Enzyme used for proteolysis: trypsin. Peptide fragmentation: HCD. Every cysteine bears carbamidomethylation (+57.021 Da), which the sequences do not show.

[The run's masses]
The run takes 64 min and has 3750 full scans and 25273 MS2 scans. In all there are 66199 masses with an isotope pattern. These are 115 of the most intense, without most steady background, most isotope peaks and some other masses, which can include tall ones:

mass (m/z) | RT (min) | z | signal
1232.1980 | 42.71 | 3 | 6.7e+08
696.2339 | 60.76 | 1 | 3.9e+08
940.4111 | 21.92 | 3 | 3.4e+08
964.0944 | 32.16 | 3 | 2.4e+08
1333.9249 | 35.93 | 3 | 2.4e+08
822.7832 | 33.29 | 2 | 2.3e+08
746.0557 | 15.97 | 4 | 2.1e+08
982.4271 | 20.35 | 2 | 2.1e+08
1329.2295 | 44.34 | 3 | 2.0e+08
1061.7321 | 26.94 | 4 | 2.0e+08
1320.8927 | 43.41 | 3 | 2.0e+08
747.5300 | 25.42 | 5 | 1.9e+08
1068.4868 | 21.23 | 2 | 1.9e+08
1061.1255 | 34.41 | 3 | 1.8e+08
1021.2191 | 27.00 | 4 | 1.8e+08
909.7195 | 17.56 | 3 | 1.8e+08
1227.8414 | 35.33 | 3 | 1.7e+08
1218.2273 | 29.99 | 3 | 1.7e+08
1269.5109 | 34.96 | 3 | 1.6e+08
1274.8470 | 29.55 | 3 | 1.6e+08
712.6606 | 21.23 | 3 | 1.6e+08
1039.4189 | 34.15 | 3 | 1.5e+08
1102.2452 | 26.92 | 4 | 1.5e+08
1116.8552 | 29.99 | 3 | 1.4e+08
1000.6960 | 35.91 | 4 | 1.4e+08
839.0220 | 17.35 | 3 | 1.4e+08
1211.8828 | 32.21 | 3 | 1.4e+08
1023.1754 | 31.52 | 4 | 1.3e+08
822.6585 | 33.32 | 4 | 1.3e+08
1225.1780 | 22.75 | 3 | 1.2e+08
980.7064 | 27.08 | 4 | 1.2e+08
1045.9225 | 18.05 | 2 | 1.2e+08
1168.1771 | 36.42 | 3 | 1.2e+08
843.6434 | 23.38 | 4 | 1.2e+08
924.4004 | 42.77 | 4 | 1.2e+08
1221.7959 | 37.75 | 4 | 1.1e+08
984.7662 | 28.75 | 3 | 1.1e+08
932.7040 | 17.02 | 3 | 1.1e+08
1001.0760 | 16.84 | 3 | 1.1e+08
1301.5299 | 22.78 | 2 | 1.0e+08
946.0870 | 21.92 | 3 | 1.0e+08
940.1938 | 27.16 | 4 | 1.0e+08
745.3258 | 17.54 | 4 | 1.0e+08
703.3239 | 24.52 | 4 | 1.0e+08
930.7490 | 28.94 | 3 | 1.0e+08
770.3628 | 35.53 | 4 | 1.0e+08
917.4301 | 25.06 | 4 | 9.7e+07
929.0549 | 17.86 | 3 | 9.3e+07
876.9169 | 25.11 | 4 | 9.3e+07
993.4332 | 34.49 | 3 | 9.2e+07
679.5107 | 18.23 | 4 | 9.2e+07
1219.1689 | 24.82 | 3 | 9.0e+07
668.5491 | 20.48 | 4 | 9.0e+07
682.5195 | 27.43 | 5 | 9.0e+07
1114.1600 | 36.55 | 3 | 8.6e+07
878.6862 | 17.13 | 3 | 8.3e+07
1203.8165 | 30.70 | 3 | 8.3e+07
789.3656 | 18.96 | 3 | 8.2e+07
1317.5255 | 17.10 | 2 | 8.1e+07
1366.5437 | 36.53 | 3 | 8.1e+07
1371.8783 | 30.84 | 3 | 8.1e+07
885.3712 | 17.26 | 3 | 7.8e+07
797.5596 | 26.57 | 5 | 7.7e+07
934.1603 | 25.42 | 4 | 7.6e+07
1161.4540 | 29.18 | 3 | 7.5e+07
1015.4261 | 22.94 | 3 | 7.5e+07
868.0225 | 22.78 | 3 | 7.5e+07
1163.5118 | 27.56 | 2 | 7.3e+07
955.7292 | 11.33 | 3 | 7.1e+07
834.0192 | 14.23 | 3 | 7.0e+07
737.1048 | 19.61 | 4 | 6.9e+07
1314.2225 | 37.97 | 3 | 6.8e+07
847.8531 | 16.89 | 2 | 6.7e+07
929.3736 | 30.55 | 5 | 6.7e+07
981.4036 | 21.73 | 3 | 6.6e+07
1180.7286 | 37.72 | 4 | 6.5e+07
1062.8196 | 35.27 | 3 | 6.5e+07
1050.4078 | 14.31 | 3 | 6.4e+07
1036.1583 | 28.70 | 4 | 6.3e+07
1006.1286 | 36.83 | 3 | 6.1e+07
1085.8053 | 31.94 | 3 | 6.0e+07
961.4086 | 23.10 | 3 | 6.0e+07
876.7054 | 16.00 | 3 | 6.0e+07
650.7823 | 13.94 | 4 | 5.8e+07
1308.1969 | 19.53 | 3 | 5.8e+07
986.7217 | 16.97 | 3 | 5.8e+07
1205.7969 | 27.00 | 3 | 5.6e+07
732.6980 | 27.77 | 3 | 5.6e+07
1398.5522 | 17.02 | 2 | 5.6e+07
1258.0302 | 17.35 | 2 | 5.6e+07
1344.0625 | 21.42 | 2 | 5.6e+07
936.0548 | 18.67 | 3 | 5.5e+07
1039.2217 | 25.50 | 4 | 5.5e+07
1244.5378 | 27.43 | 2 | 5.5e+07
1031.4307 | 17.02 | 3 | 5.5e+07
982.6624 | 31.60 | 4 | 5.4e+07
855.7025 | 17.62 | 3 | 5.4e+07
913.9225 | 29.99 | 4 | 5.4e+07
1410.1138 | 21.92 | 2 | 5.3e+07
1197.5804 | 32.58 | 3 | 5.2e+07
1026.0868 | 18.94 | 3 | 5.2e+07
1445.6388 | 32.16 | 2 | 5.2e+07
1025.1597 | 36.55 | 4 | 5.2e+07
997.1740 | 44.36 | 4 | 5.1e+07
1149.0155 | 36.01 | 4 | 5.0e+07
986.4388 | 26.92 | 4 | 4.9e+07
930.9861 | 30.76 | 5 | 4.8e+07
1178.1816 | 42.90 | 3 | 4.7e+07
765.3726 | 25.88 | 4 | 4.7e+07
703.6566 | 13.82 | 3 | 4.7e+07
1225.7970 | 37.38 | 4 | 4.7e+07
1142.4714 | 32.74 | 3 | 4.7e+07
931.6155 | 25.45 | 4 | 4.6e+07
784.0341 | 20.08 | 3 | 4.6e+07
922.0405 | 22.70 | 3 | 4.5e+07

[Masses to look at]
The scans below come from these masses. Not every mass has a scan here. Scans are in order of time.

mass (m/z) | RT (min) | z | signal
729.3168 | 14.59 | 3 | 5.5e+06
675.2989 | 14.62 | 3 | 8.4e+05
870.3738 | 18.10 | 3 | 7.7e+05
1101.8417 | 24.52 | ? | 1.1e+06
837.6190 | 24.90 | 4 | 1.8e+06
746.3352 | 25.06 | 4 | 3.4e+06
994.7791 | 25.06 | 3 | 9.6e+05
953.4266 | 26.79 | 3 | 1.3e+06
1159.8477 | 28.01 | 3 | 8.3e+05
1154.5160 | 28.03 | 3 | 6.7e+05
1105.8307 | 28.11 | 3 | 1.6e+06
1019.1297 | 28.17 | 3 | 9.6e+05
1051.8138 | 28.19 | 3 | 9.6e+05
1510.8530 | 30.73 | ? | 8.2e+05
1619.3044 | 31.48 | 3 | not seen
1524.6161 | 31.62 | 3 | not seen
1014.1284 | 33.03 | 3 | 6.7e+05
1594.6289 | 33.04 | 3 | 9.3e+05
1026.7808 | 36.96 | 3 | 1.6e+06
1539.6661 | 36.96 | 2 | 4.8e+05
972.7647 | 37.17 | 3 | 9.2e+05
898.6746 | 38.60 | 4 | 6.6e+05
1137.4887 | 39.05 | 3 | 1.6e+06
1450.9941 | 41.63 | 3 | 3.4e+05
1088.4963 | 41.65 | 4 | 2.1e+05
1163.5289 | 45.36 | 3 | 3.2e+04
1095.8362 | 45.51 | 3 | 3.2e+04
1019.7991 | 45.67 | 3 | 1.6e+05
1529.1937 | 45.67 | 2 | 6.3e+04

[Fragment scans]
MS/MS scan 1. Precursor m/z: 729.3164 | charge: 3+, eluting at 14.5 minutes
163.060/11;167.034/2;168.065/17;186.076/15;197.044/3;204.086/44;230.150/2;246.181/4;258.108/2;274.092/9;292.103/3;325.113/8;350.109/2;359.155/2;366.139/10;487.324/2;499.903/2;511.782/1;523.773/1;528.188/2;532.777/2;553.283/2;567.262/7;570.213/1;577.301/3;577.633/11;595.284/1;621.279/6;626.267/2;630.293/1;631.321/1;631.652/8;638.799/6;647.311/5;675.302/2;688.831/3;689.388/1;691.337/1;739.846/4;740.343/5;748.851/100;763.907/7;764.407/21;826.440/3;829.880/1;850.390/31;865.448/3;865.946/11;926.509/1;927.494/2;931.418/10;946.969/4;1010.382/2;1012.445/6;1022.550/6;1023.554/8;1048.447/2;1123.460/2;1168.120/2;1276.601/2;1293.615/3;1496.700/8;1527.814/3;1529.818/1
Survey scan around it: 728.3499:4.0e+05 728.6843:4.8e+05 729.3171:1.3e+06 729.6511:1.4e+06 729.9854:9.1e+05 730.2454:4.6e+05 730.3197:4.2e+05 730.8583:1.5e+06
Likeliest peptide: DNHTHSDIQVK plus an N-glycan near 892 Da; its composition is open - 90%
Labelled peaks:
mz,ion
748.85,Y1 2+
204.09,ox HexNAc
850.39,Y2 2+
168.07,ox HexNAc-2H2O
186.08,ox HexNAc-H2O
931.42,Y3 2+
366.14,ox HexHexNAc
1496.70,Y1
567.26,Y2 3+
1012.45,Y4 2+
621.28,Y3 3+
647.31,Y0 2+
246.18,y2
826.44,y7
1293.62,Y0
487.32,y4
927.49,y8
532.78,y9 2+
675.30,Y4 3+
350.11,b3-NH3
1048.45,b9
528.19,ox Hex2HexNAc
523.77,y9-H2O 2+
689.39,y6

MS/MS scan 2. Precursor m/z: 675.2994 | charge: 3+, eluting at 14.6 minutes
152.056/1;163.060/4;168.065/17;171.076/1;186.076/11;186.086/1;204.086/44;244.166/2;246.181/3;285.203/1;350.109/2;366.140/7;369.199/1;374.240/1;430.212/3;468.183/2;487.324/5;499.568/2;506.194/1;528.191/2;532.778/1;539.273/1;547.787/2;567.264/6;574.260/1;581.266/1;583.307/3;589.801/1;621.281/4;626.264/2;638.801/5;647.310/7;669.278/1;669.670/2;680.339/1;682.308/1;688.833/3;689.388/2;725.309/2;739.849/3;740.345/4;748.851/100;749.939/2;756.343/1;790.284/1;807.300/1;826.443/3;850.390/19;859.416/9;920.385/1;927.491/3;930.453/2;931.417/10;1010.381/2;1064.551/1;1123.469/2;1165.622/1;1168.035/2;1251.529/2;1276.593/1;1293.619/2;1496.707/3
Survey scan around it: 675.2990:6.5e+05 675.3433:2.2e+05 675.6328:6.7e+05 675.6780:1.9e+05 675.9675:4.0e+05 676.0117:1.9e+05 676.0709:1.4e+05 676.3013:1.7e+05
Likeliest peptide: DN[Glycan:HexNAc2Hex2]HTHSDIQVK - 90%
Labelled peaks:
mz,ion
748.85,Y1 2+
204.09,ox HexNAc
850.39,Y2 2+
168.07,ox HexNAc-2H2O
186.08,ox HexNAc-H2O
931.42,Y3 2+
647.31,Y0 2+
366.14,ox HexHexNAc
567.26,Y2 3+
487.32,y4
621.28,Y3 3+
1496.71,Y1
826.44,y7
246.18,y2
927.49,y8
1293.62,Y0
244.17,y4 2+
350.11,b3-NH3
689.39,y6
528.19,ox Hex2HexNAc
499.57,Y1 3+
468.18,b4
532.78,y9 2+
807.30,b7
589.80,y10 2+
1064.55,y9
574.26,b10 2+
374.24,y3
920.39,b8

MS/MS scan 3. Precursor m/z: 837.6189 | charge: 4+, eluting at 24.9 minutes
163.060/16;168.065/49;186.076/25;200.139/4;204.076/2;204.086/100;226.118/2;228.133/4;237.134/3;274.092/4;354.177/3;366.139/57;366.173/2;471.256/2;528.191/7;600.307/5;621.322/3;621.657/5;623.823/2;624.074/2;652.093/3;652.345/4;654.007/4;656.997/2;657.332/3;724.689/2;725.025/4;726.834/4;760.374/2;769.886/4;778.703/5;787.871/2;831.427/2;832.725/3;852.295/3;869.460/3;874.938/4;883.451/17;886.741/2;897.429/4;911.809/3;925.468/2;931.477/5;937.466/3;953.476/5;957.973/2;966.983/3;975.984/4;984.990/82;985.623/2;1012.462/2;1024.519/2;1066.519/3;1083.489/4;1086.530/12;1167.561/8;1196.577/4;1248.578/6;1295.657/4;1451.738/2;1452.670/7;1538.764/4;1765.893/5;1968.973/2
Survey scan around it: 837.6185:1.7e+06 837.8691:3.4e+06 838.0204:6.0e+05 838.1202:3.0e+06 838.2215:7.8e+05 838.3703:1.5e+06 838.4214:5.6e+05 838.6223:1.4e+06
Likeliest peptide: N[Glycan:HexNAc3Hex6]ISGVVLADHSGAFHNK - 90%
Labelled peaks:
mz,ion
204.09,ox HexNAc
984.99,Y1 2+
366.14,ox HexHexNAc
168.07,ox HexNAc-2H2O
186.08,ox HexNAc-H2O
883.45,Y0 2+
1086.53,Y2 2+
1167.56,Y3 2+
528.19,ox Hex2HexNAc
1248.58,Y4 2+
778.70,Y3 3+
1765.89,Y0
897.43,y8
1196.58,y11
200.14,a2
769.89,y15 2+
1083.49,y10
228.13,b2
1538.76,y15
725.03,Y2 3+ isotope
1295.66,y12
657.33,Y1 3+ isotope
832.73,Y4 3+
869.46,b9
354.18,b4-H2O
724.69,Y2 3+
1012.46,y9
886.74,Y5 3+
657.00,Y1 3+
760.37,y7
471.26,b5
1451.74,y14
1968.97,Y1

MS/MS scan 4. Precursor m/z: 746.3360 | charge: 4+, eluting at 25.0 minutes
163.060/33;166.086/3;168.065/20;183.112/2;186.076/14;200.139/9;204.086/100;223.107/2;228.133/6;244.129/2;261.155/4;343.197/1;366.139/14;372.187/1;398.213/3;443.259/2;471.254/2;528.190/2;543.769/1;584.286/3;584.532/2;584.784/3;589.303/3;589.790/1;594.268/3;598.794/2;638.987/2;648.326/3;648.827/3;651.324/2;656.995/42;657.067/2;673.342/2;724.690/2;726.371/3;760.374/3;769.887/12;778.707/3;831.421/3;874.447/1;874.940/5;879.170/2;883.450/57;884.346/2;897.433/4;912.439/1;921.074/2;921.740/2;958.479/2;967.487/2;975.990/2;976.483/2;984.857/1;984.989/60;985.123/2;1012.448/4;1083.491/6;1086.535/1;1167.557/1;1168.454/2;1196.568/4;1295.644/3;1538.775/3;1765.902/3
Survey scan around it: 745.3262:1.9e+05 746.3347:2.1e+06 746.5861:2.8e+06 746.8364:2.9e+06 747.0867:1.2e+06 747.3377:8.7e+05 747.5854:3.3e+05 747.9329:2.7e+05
Likeliest peptide: N[Glycan:HexNAc2Hex5]ISGVVLADHSGAFHNK - 90%
Labelled peaks:
mz,ion
204.09,ox HexNAc
984.99,Y1 2+
883.45,Y0 2+
657.00,Y1 3+
168.07,ox HexNAc-2H2O
186.08,ox HexNAc-H2O
366.14,ox HexHexNAc
769.89,y15 2+
200.14,a2
228.13,b2
1083.49,y10
1012.45,y9
1196.57,y11
897.43,y8
261.16,y2
584.78,Y3 4+ 2nd isotope
1765.90,Y0
1295.64,y12
648.83,y12 2+ isotope
589.30,Y0 3+
778.71,Y3 3+
760.37,y7
1538.78,y15
726.37,y14 2+
648.33,y12 2+
398.21,y3
584.29,Y3 4+
471.25,b5
598.79,y11 2+
244.13,y2-NH3
584.53,Y3 4+ isotope
443.26,a5
673.34,y6
724.69,Y2 3+
528.19,ox Hex2HexNAc
543.77,Y2 4+
589.79,y11-H2O 2+
1086.54,Y2 2+
372.19,b4
343.20,SGVV internal
1167.56,Y3 2+

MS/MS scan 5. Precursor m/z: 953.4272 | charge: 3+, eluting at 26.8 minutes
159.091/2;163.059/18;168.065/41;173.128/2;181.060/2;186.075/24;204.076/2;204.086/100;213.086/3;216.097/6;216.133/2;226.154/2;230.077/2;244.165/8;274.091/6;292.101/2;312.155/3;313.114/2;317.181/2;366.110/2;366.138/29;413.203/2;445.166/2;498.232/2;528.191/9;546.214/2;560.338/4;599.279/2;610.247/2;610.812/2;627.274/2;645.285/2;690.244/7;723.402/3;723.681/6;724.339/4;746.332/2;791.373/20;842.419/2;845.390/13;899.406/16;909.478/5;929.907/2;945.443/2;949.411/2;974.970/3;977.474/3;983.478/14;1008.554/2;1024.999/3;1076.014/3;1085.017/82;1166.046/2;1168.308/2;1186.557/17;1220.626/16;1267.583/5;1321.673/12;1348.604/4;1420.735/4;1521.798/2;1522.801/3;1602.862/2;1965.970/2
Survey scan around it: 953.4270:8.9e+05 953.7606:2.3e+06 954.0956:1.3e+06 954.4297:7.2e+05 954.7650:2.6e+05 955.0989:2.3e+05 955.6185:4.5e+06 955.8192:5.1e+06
Likeliest peptide: SQNDTVTPDVWYTSKPK carrying about 892 Da of N-glycan of unsettled composition - 90%
Labelled peaks:
mz,ion
204.09,ox HexNAc
1085.02,Y1 2+
168.07,ox HexNAc-2H2O
366.14,ox HexHexNAc
186.08,ox HexNAc-H2O
791.37,Y2 3+
1186.56,Y2 2+
1220.63,y10
899.41,Y4 3+
983.48,Y0 2+
845.39,Y3 3+
1321.67,y11
528.19,ox Hex2HexNAc
244.17,y2
216.10,b2
723.68,Y1 3+
909.48,y7
1267.58,Y3 2+
1420.74,y12
1348.60,Y4 2+
560.34,y5
723.40,y6
312.16,PDV internal
213.09,PD internal
1522.80,y13 isotope
610.81,y10 2+
216.13,SK internal
1965.97,Y0
159.09,imm. W
445.17,b4
746.33,b7
1521.80,y13
498.23,PDVW internal
313.11,b3-NH3
226.15,y2-H2O
317.18,TSK internal
546.21,b5
627.27,b6-H2O
1008.55,y8
645.29,b6
230.08,ND internal
413.20,VTPD internal

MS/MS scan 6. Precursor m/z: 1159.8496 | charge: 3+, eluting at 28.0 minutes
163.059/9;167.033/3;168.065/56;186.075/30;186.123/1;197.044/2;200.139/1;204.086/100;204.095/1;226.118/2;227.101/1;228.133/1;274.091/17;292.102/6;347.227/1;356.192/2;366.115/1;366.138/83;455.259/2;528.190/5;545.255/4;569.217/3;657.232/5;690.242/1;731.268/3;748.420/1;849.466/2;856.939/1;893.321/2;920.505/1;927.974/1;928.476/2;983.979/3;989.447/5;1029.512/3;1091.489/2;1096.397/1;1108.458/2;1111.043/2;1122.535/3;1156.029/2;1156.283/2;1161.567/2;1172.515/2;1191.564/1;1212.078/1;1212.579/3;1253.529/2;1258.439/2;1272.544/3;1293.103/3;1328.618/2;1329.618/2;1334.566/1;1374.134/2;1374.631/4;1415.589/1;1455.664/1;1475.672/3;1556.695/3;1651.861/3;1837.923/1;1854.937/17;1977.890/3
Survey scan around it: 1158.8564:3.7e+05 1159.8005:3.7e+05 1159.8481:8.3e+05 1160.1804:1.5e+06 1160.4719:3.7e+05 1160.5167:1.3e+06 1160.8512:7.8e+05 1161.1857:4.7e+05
Likeliest peptide: NLQVYNATSNSLTVK with an N-glycan of about 1826 Da, composition not settled - 90%
Labelled peaks:
mz,ion
204.09,ox HexNAc
366.14,ox HexHexNAc
168.07,ox HexNAc-2H2O
186.08,ox HexNAc-H2O
1854.94,Y1
528.19,ox Hex2HexNAc
1651.86,Y0
1029.51,Y2 2+
356.19,b3
928.48,Y1 2+ isotope
849.47,y8
455.26,b4
228.13,b2
200.14,a2
920.51,y9
748.42,y7
927.97,Y1 2+
347.23,y3
1191.56,Y4 2+

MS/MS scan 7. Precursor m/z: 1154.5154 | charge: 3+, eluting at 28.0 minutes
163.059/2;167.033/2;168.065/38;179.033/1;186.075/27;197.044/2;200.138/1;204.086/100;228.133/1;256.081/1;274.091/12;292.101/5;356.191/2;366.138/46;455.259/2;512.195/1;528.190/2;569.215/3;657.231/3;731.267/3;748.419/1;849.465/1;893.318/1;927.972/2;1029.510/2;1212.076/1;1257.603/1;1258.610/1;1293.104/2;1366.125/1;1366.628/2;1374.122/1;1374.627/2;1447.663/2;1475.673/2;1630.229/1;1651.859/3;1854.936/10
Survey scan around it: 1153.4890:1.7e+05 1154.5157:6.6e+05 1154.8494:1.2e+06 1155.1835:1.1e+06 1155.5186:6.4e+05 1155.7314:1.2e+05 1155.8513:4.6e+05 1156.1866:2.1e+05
Likeliest peptide: NLQVYNATSNSLTVK plus an N-glycan near 1810 Da; its composition is open - 90%
Labelled peaks:
mz,ion
204.09,ox HexNAc
366.14,ox HexHexNAc
168.07,ox HexNAc-2H2O
186.08,ox HexNAc-H2O
1854.94,Y1
1651.86,Y0
528.19,ox Hex2HexNAc
1029.51,Y2 2+
927.97,Y1 2+
356.19,b3
455.26,b4
228.13,b2
849.47,y8
748.42,y7
512.20,ox HexHexNAcFuc
200.14,a2

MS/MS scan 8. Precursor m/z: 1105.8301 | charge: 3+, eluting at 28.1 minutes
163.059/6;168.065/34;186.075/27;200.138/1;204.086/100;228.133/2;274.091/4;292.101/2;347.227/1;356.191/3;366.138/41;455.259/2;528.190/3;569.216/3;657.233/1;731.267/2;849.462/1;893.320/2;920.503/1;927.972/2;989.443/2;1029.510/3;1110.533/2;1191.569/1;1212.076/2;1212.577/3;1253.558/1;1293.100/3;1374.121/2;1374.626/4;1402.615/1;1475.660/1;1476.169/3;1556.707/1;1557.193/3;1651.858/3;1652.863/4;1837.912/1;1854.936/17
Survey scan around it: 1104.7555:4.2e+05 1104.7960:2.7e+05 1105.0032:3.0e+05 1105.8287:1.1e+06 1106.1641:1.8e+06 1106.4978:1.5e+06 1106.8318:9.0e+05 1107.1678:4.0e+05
Likeliest peptide: NLQVYNATSNSLTVK plus an N-glycan near 1664 Da; its composition is open - 90%
Labelled peaks:
mz,ion
204.09,ox HexNAc
366.14,ox HexHexNAc
168.07,ox HexNAc-2H2O
186.08,ox HexNAc-H2O
1854.94,Y1
1652.86,Y0 isotope
1651.86,Y0
528.19,ox Hex2HexNAc
1029.51,Y2 2+
356.19,b3
927.97,Y1 2+
1110.53,Y3 2+
455.26,b4
228.13,b2
200.14,a2
849.46,y8
920.50,y9
347.23,y3
1191.57,Y4 2+

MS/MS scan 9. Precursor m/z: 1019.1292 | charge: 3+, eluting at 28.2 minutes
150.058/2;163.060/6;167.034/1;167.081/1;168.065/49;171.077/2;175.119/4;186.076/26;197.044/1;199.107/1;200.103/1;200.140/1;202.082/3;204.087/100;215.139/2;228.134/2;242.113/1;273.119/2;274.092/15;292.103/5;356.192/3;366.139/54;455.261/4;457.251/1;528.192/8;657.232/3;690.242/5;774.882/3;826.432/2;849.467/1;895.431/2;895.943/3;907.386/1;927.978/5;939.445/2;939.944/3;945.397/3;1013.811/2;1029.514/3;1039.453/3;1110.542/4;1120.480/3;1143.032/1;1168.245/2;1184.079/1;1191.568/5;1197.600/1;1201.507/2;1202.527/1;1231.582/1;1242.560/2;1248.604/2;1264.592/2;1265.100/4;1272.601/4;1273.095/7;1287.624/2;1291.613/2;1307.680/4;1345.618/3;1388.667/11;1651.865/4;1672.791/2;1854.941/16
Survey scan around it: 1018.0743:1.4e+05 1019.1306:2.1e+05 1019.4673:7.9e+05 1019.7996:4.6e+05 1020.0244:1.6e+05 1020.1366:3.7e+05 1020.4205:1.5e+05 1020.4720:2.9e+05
Likeliest peptide: NLQVYNATSNSLTVK, glycosylated (about 1404 Da of glycan, composition uncertain) - 90%
Labelled peaks:
mz,ion
204.09,ox HexNAc
366.14,ox HexHexNAc
168.07,ox HexNAc-2H2O
186.08,ox HexNAc-H2O
1854.94,Y1
1388.67,b13-H2O
528.19,ox Hex2HexNAc
1273.10,Y5 2+ isotope
1191.57,Y4 2+
927.98,Y1 2+
455.26,b4
1651.87,Y0
1110.54,Y3 2+
1272.60,Y5 2+
202.08,SN internal
1029.51,Y2 2+
356.19,b3
228.13,b2
215.14,LT internal
826.43,Y0 2+
1287.62,b12-H2O
1197.60,y11
849.47,y8
200.14,a2

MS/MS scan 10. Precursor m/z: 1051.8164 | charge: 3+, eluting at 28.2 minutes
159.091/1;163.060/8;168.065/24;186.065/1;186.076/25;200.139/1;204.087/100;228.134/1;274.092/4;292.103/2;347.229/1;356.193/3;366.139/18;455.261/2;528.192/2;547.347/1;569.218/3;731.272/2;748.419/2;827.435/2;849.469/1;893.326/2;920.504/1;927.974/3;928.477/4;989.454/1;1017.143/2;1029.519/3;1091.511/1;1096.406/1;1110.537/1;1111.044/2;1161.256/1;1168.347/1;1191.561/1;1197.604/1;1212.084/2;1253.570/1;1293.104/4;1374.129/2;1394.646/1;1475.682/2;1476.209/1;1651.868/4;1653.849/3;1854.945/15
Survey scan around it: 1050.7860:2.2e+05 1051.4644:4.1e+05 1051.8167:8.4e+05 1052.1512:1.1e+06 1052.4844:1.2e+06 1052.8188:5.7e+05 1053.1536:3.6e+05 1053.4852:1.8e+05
Likeliest peptide: NLQVYNATSNSLTVK plus an N-glycan near 1502 Da; its composition is open - 90%
Labelled peaks:
mz,ion
204.09,ox HexNAc
186.08,ox HexNAc-H2O
168.07,ox HexNAc-2H2O
366.14,ox HexHexNAc
1854.95,Y1
1651.87,Y0
928.48,Y1 2+ isotope
356.19,b3
1029.52,Y2 2+
927.97,Y1 2+
528.19,ox Hex2HexNAc
1111.04,Y3 2+ isotope
455.26,b4
748.42,y7
1191.56,Y4 2+
228.13,b2
200.14,a2
347.23,y3
1110.54,Y3 2+
849.47,y8
920.50,y9
1197.60,y11
547.35,y5

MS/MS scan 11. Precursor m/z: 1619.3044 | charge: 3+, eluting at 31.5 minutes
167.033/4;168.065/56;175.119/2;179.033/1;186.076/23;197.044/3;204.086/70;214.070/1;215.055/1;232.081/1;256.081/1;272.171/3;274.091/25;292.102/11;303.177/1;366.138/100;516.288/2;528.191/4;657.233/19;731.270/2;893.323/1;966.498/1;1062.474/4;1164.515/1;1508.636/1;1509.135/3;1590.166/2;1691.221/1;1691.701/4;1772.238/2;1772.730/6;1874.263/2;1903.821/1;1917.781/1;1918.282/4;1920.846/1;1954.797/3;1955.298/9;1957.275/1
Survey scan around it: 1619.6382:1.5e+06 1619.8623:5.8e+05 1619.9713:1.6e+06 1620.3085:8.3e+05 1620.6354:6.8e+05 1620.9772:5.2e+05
Likeliest peptide: QNQCFYNSSYLNVQR + an N-glycan of composition HexNAc6Hex7NeuAc2 (+2935.037 Da) (site open) - 90%
Labelled peaks:
mz,ion
366.14,ox HexHexNAc
204.09,ox HexNAc
168.07,ox HexNAc-2H2O
274.09,ox NeuAc-H2O
186.08,ox HexNAc-H2O
657.23,ox HexHexNAcNeuAc
292.10,ox NeuAc
1062.47,Y1 2+
528.19,ox Hex2HexNAc
175.12,y1
516.29,y4
1920.85,Y0
966.50,y8
303.18,y2

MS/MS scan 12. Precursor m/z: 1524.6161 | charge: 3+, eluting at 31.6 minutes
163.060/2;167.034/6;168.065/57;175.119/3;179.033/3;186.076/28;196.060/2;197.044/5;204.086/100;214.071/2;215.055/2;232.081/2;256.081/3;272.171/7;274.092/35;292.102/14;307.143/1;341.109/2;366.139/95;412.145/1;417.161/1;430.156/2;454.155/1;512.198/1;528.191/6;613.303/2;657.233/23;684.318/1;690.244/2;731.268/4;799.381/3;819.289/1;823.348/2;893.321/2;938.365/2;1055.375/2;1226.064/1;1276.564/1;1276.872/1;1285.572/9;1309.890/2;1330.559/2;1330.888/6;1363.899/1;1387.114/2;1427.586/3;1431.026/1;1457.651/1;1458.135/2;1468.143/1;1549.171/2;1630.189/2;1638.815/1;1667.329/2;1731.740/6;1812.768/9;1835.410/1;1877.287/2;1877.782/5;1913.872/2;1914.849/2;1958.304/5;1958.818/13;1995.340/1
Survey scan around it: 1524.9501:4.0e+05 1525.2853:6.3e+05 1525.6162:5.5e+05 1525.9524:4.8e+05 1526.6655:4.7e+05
Likeliest peptide: EDNAVQPNSSYTYVWHATER, glycosylated (about 2205 Da of glycan, composition uncertain) - 90%
Labelled peaks:
mz,ion
204.09,ox HexNAc
366.14,ox HexHexNAc
168.07,ox HexNAc-2H2O
274.09,ox NeuAc-H2O
186.08,ox HexNAc-H2O
657.23,ox HexHexNAcNeuAc
292.10,ox NeuAc
1285.57,Y1 2+
528.19,ox Hex2HexNAc
175.12,y1
799.38,y6
1387.11,Y2 2+
1549.17,Y4 2+
430.16,b4
613.30,y5
1630.19,Y5 2+
341.11,b3-H2O
1468.14,Y3 2+
512.20,b5-NH3
412.15,b4-H2O

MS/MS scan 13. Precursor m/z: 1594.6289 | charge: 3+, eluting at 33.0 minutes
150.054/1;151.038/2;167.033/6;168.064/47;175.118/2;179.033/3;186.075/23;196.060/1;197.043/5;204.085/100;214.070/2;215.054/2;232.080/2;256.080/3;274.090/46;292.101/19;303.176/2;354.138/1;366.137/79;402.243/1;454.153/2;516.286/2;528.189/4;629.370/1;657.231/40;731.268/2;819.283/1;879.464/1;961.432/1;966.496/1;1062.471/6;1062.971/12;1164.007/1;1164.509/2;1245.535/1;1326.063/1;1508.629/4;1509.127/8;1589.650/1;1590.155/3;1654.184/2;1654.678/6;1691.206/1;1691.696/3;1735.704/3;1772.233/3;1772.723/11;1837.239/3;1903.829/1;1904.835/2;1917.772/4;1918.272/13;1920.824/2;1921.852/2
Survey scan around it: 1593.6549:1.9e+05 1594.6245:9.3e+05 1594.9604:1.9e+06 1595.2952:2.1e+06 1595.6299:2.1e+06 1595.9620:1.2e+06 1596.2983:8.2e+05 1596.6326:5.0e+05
Likeliest peptide: QNQCFYNSSYLNVQR and an N-glycan of composition HexNAc5Hex6NeuAc3 (+2861.000 Da), position not fixed by the fragments - 90%
Labelled peaks:
mz,ion
204.09,ox HexNAc
366.14,ox HexHexNAc
168.06,ox HexNAc-2H2O
274.09,ox NeuAc-H2O
657.23,ox HexHexNAcNeuAc
186.08,ox HexNAc-H2O
292.10,ox NeuAc
1062.97,Y1 2+ isotope
1062.47,Y1 2+
528.19,ox Hex2HexNAc
1164.51,Y2 2+ isotope
516.29,y4
175.12,y1
303.18,y2
966.50,y8
629.37,y5
879.46,y7
1326.06,Y4 2+
1164.01,Y2 2+
402.24,y3
354.14,b3-NH3

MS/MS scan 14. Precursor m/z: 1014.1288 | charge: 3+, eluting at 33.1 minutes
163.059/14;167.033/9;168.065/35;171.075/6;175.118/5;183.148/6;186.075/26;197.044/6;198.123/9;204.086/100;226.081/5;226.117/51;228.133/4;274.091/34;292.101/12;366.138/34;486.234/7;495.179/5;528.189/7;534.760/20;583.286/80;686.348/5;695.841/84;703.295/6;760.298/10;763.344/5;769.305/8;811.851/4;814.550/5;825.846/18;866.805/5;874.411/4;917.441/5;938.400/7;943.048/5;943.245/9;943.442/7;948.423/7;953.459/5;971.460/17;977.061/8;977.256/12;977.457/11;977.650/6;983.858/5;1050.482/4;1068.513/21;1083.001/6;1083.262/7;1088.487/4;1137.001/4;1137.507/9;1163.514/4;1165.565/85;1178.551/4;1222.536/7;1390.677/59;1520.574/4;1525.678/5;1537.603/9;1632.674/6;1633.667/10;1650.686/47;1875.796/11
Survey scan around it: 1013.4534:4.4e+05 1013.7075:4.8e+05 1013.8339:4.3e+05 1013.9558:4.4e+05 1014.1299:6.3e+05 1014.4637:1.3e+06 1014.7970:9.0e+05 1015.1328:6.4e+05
Likeliest peptide: QNSSSAQGSSSNSGGGSGIPQPPPGMSFYAAK - 90%
Labelled peaks:
mz,ion
1165.57,y11
695.84,y13 2+
583.29,y11 2+
1390.68,y13
226.12,PQ internal
1650.69,b19
1068.51,y10
534.76,y10 2+
971.46,y9
1875.80,b21
1633.67,b19-NH3
198.12,PQ-CO internal
1537.60,b18
486.23,y9 2+
703.30,b7
1632.67,b19-H2O
226.08,b2-NH3
686.35,y6
953.46,y20 2+
874.41,y8
1520.57,b18-NH3

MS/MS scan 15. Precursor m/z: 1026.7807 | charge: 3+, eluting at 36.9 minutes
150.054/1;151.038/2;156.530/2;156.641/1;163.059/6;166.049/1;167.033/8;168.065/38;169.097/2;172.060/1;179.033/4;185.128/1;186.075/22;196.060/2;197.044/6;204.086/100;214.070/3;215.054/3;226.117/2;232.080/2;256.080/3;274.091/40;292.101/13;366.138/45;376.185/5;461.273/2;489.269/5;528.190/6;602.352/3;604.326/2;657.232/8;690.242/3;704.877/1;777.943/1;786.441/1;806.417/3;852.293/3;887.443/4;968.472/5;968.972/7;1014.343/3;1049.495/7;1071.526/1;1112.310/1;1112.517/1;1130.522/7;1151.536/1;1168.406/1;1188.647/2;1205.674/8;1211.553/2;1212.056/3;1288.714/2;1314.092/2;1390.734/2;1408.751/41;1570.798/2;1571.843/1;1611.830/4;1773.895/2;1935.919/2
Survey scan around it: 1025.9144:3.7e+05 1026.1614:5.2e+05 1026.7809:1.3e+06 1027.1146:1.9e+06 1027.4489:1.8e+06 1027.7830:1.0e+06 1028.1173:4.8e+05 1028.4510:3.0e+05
Likeliest peptide: LDFIILN[Glycan:HexNAc3Hex6NeuAc1]ETK - 90%
Labelled peaks:
mz,ion
204.09,ox HexNAc
366.14,ox HexHexNAc
1408.75,Y1
274.09,ox NeuAc-H2O
168.07,ox HexNAc-2H2O
186.08,ox HexNAc-H2O
292.10,ox NeuAc
1205.67,Y0
657.23,ox HexHexNAcNeuAc
968.97,Y4 2+ isotope
1049.50,Y5 2+
528.19,ox Hex2HexNAc
968.47,Y4 2+
489.27,b4
376.19,b3
1611.83,Y2
887.44,Y3 2+
602.35,b5
806.42,Y2 2+
461.27,a4
1773.90,Y3
604.33,y5
1935.92,Y4
704.88,Y1 2+

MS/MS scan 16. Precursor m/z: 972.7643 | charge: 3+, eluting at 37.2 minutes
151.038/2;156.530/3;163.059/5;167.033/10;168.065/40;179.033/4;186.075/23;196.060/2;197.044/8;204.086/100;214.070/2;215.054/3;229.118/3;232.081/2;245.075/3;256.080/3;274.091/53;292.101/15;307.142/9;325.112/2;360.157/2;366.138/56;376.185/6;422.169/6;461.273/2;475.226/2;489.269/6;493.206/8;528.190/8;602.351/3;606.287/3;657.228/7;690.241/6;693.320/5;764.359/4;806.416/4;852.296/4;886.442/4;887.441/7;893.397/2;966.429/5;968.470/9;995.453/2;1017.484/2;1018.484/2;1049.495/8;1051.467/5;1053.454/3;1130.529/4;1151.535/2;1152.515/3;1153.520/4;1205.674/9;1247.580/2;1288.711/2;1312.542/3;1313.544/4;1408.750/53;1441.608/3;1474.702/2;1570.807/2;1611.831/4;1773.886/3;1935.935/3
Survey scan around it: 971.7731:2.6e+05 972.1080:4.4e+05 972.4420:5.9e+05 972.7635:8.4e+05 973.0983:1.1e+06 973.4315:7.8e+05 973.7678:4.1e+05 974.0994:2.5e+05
Likeliest peptide: LDFIILN[Glycan:HexNAc3Hex5NeuAc1]ETK - 90%
Labelled peaks:
mz,ion
204.09,ox HexNAc
366.14,ox HexHexNAc
1408.75,Y1
274.09,ox NeuAc-H2O
168.07,ox HexNAc-2H2O
186.08,ox HexNAc-H2O
292.10,ox NeuAc
968.47,Y4 2+
1205.67,Y0
1049.50,Y5 2+
528.19,ox Hex2HexNAc
887.44,Y3 2+
657.23,ox HexHexNAcNeuAc
376.19,b3
489.27,b4
806.42,Y2 2+
1611.83,Y2
602.35,b5
229.12,b2
1935.94,Y4
1773.89,Y3
461.27,a4

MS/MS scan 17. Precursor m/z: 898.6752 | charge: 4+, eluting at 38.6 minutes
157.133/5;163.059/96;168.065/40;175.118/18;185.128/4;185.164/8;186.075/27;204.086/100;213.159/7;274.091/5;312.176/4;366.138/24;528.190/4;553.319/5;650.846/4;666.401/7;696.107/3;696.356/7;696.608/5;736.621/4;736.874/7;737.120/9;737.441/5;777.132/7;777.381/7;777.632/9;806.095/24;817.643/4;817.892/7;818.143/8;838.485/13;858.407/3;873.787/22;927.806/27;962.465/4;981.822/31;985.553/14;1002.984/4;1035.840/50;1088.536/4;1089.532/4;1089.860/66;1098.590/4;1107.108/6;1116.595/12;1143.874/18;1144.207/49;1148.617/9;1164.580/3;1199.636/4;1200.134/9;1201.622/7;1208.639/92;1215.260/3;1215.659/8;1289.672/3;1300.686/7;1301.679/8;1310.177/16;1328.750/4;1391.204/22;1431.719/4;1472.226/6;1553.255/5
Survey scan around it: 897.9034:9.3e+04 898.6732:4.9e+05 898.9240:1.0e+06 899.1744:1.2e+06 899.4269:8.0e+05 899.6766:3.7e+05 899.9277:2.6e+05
Likeliest peptide: APPRN[Glycan:HexNAc2Hex6]YSVIVMFTALQLHR - 90%
Labelled peaks:
mz,ion
204.09,ox HexNAc
1208.64,Y1 2+
1035.84,Y5 3+
168.07,ox HexNAc-2H2O
981.82,Y4 3+
927.81,Y3 3+
186.08,ox HexNAc-H2O
366.14,ox HexHexNAc
806.10,Y1 3+
873.79,Y2 3+
1391.20,Y3 2+
175.12,y1
1310.18,Y2 2+
985.55,y8
838.49,y7
1116.60,y9
777.63,Y5 4+ 2nd isotope
737.12,Y4 4+ 2nd isotope
185.16,VI-CO internal
1215.66,y10
736.87,Y4 4+ isotope
696.36,Y3 4+ isotope
777.13,Y5 4+
213.16,VI internal
666.40,y5
777.38,Y5 4+ isotope
1107.11,Y0 2+
1472.23,Y4 2+
1553.26,Y5 2+
696.61,Y3 4+ 2nd isotope
553.32,y4
157.13,AL-CO internal
737.44,y6
528.19,ox Hex2HexNAc
185.13,AL internal
1328.75,y11
312.18,y2
1098.59,y9-H2O
736.62,Y4 4+
696.11,Y3 4+

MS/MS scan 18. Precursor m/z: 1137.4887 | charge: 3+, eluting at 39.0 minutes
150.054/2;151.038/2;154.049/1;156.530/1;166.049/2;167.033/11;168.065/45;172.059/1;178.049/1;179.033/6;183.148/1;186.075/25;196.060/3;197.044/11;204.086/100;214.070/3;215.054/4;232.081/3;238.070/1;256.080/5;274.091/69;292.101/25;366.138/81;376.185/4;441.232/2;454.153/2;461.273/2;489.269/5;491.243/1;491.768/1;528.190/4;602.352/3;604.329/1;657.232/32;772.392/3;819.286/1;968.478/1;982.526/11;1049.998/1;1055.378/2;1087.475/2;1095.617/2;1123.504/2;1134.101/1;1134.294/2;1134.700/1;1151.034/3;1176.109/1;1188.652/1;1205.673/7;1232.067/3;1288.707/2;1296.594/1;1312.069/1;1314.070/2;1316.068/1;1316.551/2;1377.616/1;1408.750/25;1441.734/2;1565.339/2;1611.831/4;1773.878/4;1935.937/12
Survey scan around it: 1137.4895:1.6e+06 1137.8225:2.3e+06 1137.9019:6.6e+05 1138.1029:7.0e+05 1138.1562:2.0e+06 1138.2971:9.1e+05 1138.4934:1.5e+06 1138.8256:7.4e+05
Likeliest peptide: LDFIILN[Glycan:HexNAc4Hex5NeuAc2]ETK - 90%
Labelled peaks:
mz,ion
204.09,ox HexNAc
366.14,ox HexHexNAc
274.09,ox NeuAc-H2O
168.07,ox HexNAc-2H2O
657.23,ox HexHexNAcNeuAc
292.10,ox NeuAc
1408.75,Y1
186.08,ox HexNAc-H2O
1935.94,Y4
1205.67,Y0
489.27,b4
528.19,ox Hex2HexNAc
376.19,b3
1773.88,Y3
1611.83,Y2
602.35,b5
461.27,a4
491.24,y4
968.48,Y4 2+
604.33,y5

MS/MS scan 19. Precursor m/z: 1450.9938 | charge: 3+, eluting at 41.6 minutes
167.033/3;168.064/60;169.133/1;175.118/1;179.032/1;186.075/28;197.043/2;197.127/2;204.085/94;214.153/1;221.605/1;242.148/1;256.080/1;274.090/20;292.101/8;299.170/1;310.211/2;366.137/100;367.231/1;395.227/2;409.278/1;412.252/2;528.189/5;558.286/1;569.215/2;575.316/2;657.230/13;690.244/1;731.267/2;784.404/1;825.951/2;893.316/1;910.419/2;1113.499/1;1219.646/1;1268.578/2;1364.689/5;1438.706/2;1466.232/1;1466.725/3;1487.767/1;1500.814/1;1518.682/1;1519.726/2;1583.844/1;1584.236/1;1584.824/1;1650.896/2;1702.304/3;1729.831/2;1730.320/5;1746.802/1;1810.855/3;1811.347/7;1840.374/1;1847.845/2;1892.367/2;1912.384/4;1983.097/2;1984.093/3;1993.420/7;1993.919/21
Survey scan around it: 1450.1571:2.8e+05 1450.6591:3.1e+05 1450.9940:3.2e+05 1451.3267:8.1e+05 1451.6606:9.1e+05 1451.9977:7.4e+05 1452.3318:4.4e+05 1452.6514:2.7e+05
Likeliest peptide: QIGLYPVLVIDSSGYVNPNYTGR carrying about 1826 Da of N-glycan of unsettled composition - 90%
Labelled peaks:
mz,ion
366.14,ox HexHexNAc
204.09,ox HexNAc
168.06,ox HexNAc-2H2O
186.08,ox HexNAc-H2O
528.19,ox Hex2HexNAc
1364.69,Y1 2+
1466.73,Y2 2+ isotope
197.13,PV internal
575.32,b5
310.21,PVL internal
412.25,b4
395.23,b4-NH3
175.12,y1
169.13,PV-CO internal
558.29,b5-NH3
1466.23,Y2 2+
242.15,b2
299.17,b3
409.28,PVLV internal
214.15,a2

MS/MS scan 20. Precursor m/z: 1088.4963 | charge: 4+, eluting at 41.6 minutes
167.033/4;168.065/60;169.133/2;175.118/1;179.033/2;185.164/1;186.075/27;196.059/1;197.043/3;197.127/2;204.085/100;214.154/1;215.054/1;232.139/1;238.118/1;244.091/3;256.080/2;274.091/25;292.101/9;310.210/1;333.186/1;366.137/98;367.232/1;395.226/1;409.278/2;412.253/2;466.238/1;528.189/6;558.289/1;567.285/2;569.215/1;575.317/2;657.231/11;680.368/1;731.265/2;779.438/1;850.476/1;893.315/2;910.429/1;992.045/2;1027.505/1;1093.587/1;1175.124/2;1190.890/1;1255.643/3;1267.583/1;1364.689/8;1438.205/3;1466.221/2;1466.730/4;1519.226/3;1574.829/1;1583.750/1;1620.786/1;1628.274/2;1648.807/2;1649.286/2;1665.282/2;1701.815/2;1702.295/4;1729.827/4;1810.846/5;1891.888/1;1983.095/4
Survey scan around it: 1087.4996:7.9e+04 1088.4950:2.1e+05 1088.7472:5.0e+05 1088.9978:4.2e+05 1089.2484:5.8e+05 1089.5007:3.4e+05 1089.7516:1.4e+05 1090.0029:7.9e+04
Likeliest peptide: QIGLYPVLVIDSSGYVNPNYTGR carrying about 1826 Da of N-glycan of unsettled composition - 90%
Labelled peaks:
mz,ion
204.09,ox HexNAc
366.14,ox HexHexNAc
168.07,ox HexNAc-2H2O
186.08,ox HexNAc-H2O
1364.69,Y1 2+
528.19,ox Hex2HexNAc
1466.73,Y2 2+ isotope
197.13,PV internal
169.13,PV-CO internal
1466.22,Y2 2+
575.32,b5
412.25,b4
1628.27,Y4 2+
409.28,PVLV internal
310.21,PVL internal
395.23,b4-NH3
558.29,b5-NH3
232.14,y2
175.12,y1
333.19,y3
214.15,a2

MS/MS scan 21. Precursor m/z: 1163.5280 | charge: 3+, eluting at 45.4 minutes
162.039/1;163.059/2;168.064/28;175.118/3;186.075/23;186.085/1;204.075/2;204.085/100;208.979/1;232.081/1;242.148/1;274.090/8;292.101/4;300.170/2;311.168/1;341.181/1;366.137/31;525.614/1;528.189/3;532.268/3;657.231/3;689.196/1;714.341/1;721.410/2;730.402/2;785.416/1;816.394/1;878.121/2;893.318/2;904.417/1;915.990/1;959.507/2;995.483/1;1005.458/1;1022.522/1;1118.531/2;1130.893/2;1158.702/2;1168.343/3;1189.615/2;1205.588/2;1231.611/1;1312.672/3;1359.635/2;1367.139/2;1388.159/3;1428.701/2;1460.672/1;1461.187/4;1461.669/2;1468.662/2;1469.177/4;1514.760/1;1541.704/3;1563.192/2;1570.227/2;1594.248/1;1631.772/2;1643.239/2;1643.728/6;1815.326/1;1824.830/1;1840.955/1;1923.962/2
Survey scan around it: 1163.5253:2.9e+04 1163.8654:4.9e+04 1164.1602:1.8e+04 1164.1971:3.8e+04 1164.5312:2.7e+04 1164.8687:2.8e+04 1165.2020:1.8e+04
Likeliest peptide: LWLPVNLTWADLEDR carrying about 1648 Da of N-glycan of unsettled composition - 90%
Labelled peaks:
mz,ion
204.09,ox HexNAc
366.14,ox HexHexNAc
168.06,ox HexNAc-2H2O
186.08,ox HexNAc-H2O
528.19,ox Hex2HexNAc
175.12,y1
532.27,y4
1428.70,y12
1118.53,y9
300.17,b2
1367.14,Y5 2+
1840.96,Y0
904.42,y7
1022.52,Y1 2+
311.17,PVN internal
1005.46,y8

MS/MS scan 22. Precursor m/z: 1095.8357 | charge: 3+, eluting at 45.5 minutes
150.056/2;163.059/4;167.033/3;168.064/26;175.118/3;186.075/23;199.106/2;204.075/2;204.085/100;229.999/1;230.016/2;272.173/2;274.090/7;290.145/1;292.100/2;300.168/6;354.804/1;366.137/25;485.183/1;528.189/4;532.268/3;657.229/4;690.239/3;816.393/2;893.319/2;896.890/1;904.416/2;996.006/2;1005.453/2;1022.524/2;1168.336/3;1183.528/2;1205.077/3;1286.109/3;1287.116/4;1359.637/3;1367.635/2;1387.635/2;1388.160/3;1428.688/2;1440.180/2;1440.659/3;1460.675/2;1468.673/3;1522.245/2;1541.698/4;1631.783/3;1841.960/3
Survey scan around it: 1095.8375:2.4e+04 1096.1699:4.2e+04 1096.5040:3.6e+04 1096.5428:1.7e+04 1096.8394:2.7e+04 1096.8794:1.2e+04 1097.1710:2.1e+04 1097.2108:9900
Likeliest peptide: LWLPVNLTWADLEDR with an N-glycan of about 1445 Da, composition not settled - 90%
Labelled peaks:
mz,ion
204.09,ox HexNAc
168.06,ox HexNAc-2H2O
366.14,ox HexHexNAc
186.08,ox HexNAc-H2O
300.17,b2
528.19,ox Hex2HexNAc
1286.11,Y4 2+
532.27,y4
175.12,y1
1205.08,Y3 2+
272.17,a2
1428.69,y12
1022.52,Y1 2+
1005.45,y8
904.42,y7
290.15,y2

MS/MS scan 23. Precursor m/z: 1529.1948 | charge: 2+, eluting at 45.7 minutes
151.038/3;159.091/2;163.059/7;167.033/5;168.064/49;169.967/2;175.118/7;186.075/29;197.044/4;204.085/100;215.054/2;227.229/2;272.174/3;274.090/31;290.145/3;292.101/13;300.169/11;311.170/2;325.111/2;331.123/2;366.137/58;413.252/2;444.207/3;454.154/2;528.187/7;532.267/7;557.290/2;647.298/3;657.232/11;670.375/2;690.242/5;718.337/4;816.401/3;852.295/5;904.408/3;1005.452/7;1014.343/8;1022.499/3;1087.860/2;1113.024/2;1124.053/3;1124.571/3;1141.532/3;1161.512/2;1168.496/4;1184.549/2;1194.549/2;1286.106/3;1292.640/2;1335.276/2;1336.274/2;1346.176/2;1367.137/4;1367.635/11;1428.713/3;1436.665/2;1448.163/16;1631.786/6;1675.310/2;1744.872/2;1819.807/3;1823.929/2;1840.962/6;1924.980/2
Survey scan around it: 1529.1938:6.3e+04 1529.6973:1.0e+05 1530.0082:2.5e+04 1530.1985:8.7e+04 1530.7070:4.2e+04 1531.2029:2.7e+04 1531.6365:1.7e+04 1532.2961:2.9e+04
Likeliest peptide: LWLPVNLTWADLEDR carrying about 1216 Da of N-glycan of unsettled composition - 90%
Labelled peaks:
mz,ion
204.09,ox HexNAc
366.14,ox HexHexNAc
168.06,ox HexNAc-2H2O
186.08,ox HexNAc-H2O
1367.64,Y5 2+ isotope
300.17,b2
532.27,y4
175.12,y1
528.19,ox Hex2HexNAc
1005.45,y8
1840.96,Y0
718.34,y6
1367.14,Y5 2+
272.17,a2
290.15,y2
647.30,y5
1428.71,y12
1286.11,Y4 2+
1124.05,Y2 2+
904.41,y7
413.25,b3
311.17,PVN internal
159.09,imm. W

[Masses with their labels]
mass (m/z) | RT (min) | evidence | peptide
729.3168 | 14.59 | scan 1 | DNHTHSDIQVK with an N-glycan of about 892 Da, composition not settled
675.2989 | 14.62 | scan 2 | DN[Glycan:HexNAc2Hex2]HTHSDIQVK
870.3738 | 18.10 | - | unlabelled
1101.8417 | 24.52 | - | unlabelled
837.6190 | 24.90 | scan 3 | N[Glycan:HexNAc3Hex6]ISGVVLADHSGAFHNK
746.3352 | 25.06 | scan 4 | N[Glycan:HexNAc2Hex5]ISGVVLADHSGAFHNK
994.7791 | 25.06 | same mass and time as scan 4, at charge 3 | N[Glycan:HexNAc2Hex5]ISGVVLADHSGAFHNK
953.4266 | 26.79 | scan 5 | SQNDTVTPDVWYTSKPK carrying about 892 Da of N-glycan of unsettled composition
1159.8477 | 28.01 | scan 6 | NLQVYNATSNSLTVK plus an N-glycan near 1826 Da; its composition is open
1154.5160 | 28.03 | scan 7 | NLQVYNATSNSLTVK plus an N-glycan near 1810 Da; its composition is open
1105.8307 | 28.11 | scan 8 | NLQVYNATSNSLTVK plus an N-glycan near 1664 Da; its composition is open
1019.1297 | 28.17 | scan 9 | NLQVYNATSNSLTVK with an N-glycan of about 1404 Da, composition not settled
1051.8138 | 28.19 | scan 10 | NLQVYNATSNSLTVK carrying about 1502 Da of N-glycan of unsettled composition
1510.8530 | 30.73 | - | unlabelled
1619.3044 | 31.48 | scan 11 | QNQCFYNSSYLNVQR plus an N-glycan of composition HexNAc6Hex7NeuAc2 (+2935.037 Da), site not determined
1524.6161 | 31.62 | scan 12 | EDNAVQPNSSYTYVWHATER, glycosylated (about 2205 Da of glycan, composition uncertain)
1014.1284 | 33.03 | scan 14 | QNSSSAQGSSSNSGGGSGIPQPPPGMSFYAAK
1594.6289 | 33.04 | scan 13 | QNQCFYNSSYLNVQR plus an N-glycan of composition HexNAc5Hex6NeuAc3 (+2861.000 Da), site not determined
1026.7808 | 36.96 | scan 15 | LDFIILN[Glycan:HexNAc3Hex6NeuAc1]ETK
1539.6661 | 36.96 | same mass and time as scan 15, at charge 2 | LDFIILN[Glycan:HexNAc3Hex6NeuAc1]ETK
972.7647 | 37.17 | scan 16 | LDFIILN[Glycan:HexNAc3Hex5NeuAc1]ETK
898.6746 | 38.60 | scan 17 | APPRN[Glycan:HexNAc2Hex6]YSVIVMFTALQLHR
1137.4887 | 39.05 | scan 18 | LDFIILN[Glycan:HexNAc4Hex5NeuAc2]ETK
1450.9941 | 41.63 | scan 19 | QIGLYPVLVIDSSGYVNPNYTGR plus an N-glycan near 1826 Da; its composition is open
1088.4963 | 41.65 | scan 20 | QIGLYPVLVIDSSGYVNPNYTGR with an N-glycan of about 1826 Da, composition not settled
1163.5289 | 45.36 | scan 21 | LWLPVNLTWADLEDR, glycosylated (about 1648 Da of glycan, composition uncertain)
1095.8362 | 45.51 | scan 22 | LWLPVNLTWADLEDR plus an N-glycan near 1445 Da; its composition is open
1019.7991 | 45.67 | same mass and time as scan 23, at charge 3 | LWLPVNLTWADLEDR plus an N-glycan near 1216 Da; its composition is open
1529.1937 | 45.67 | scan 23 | LWLPVNLTWADLEDR carrying about 1216 Da of N-glycan of unsettled composition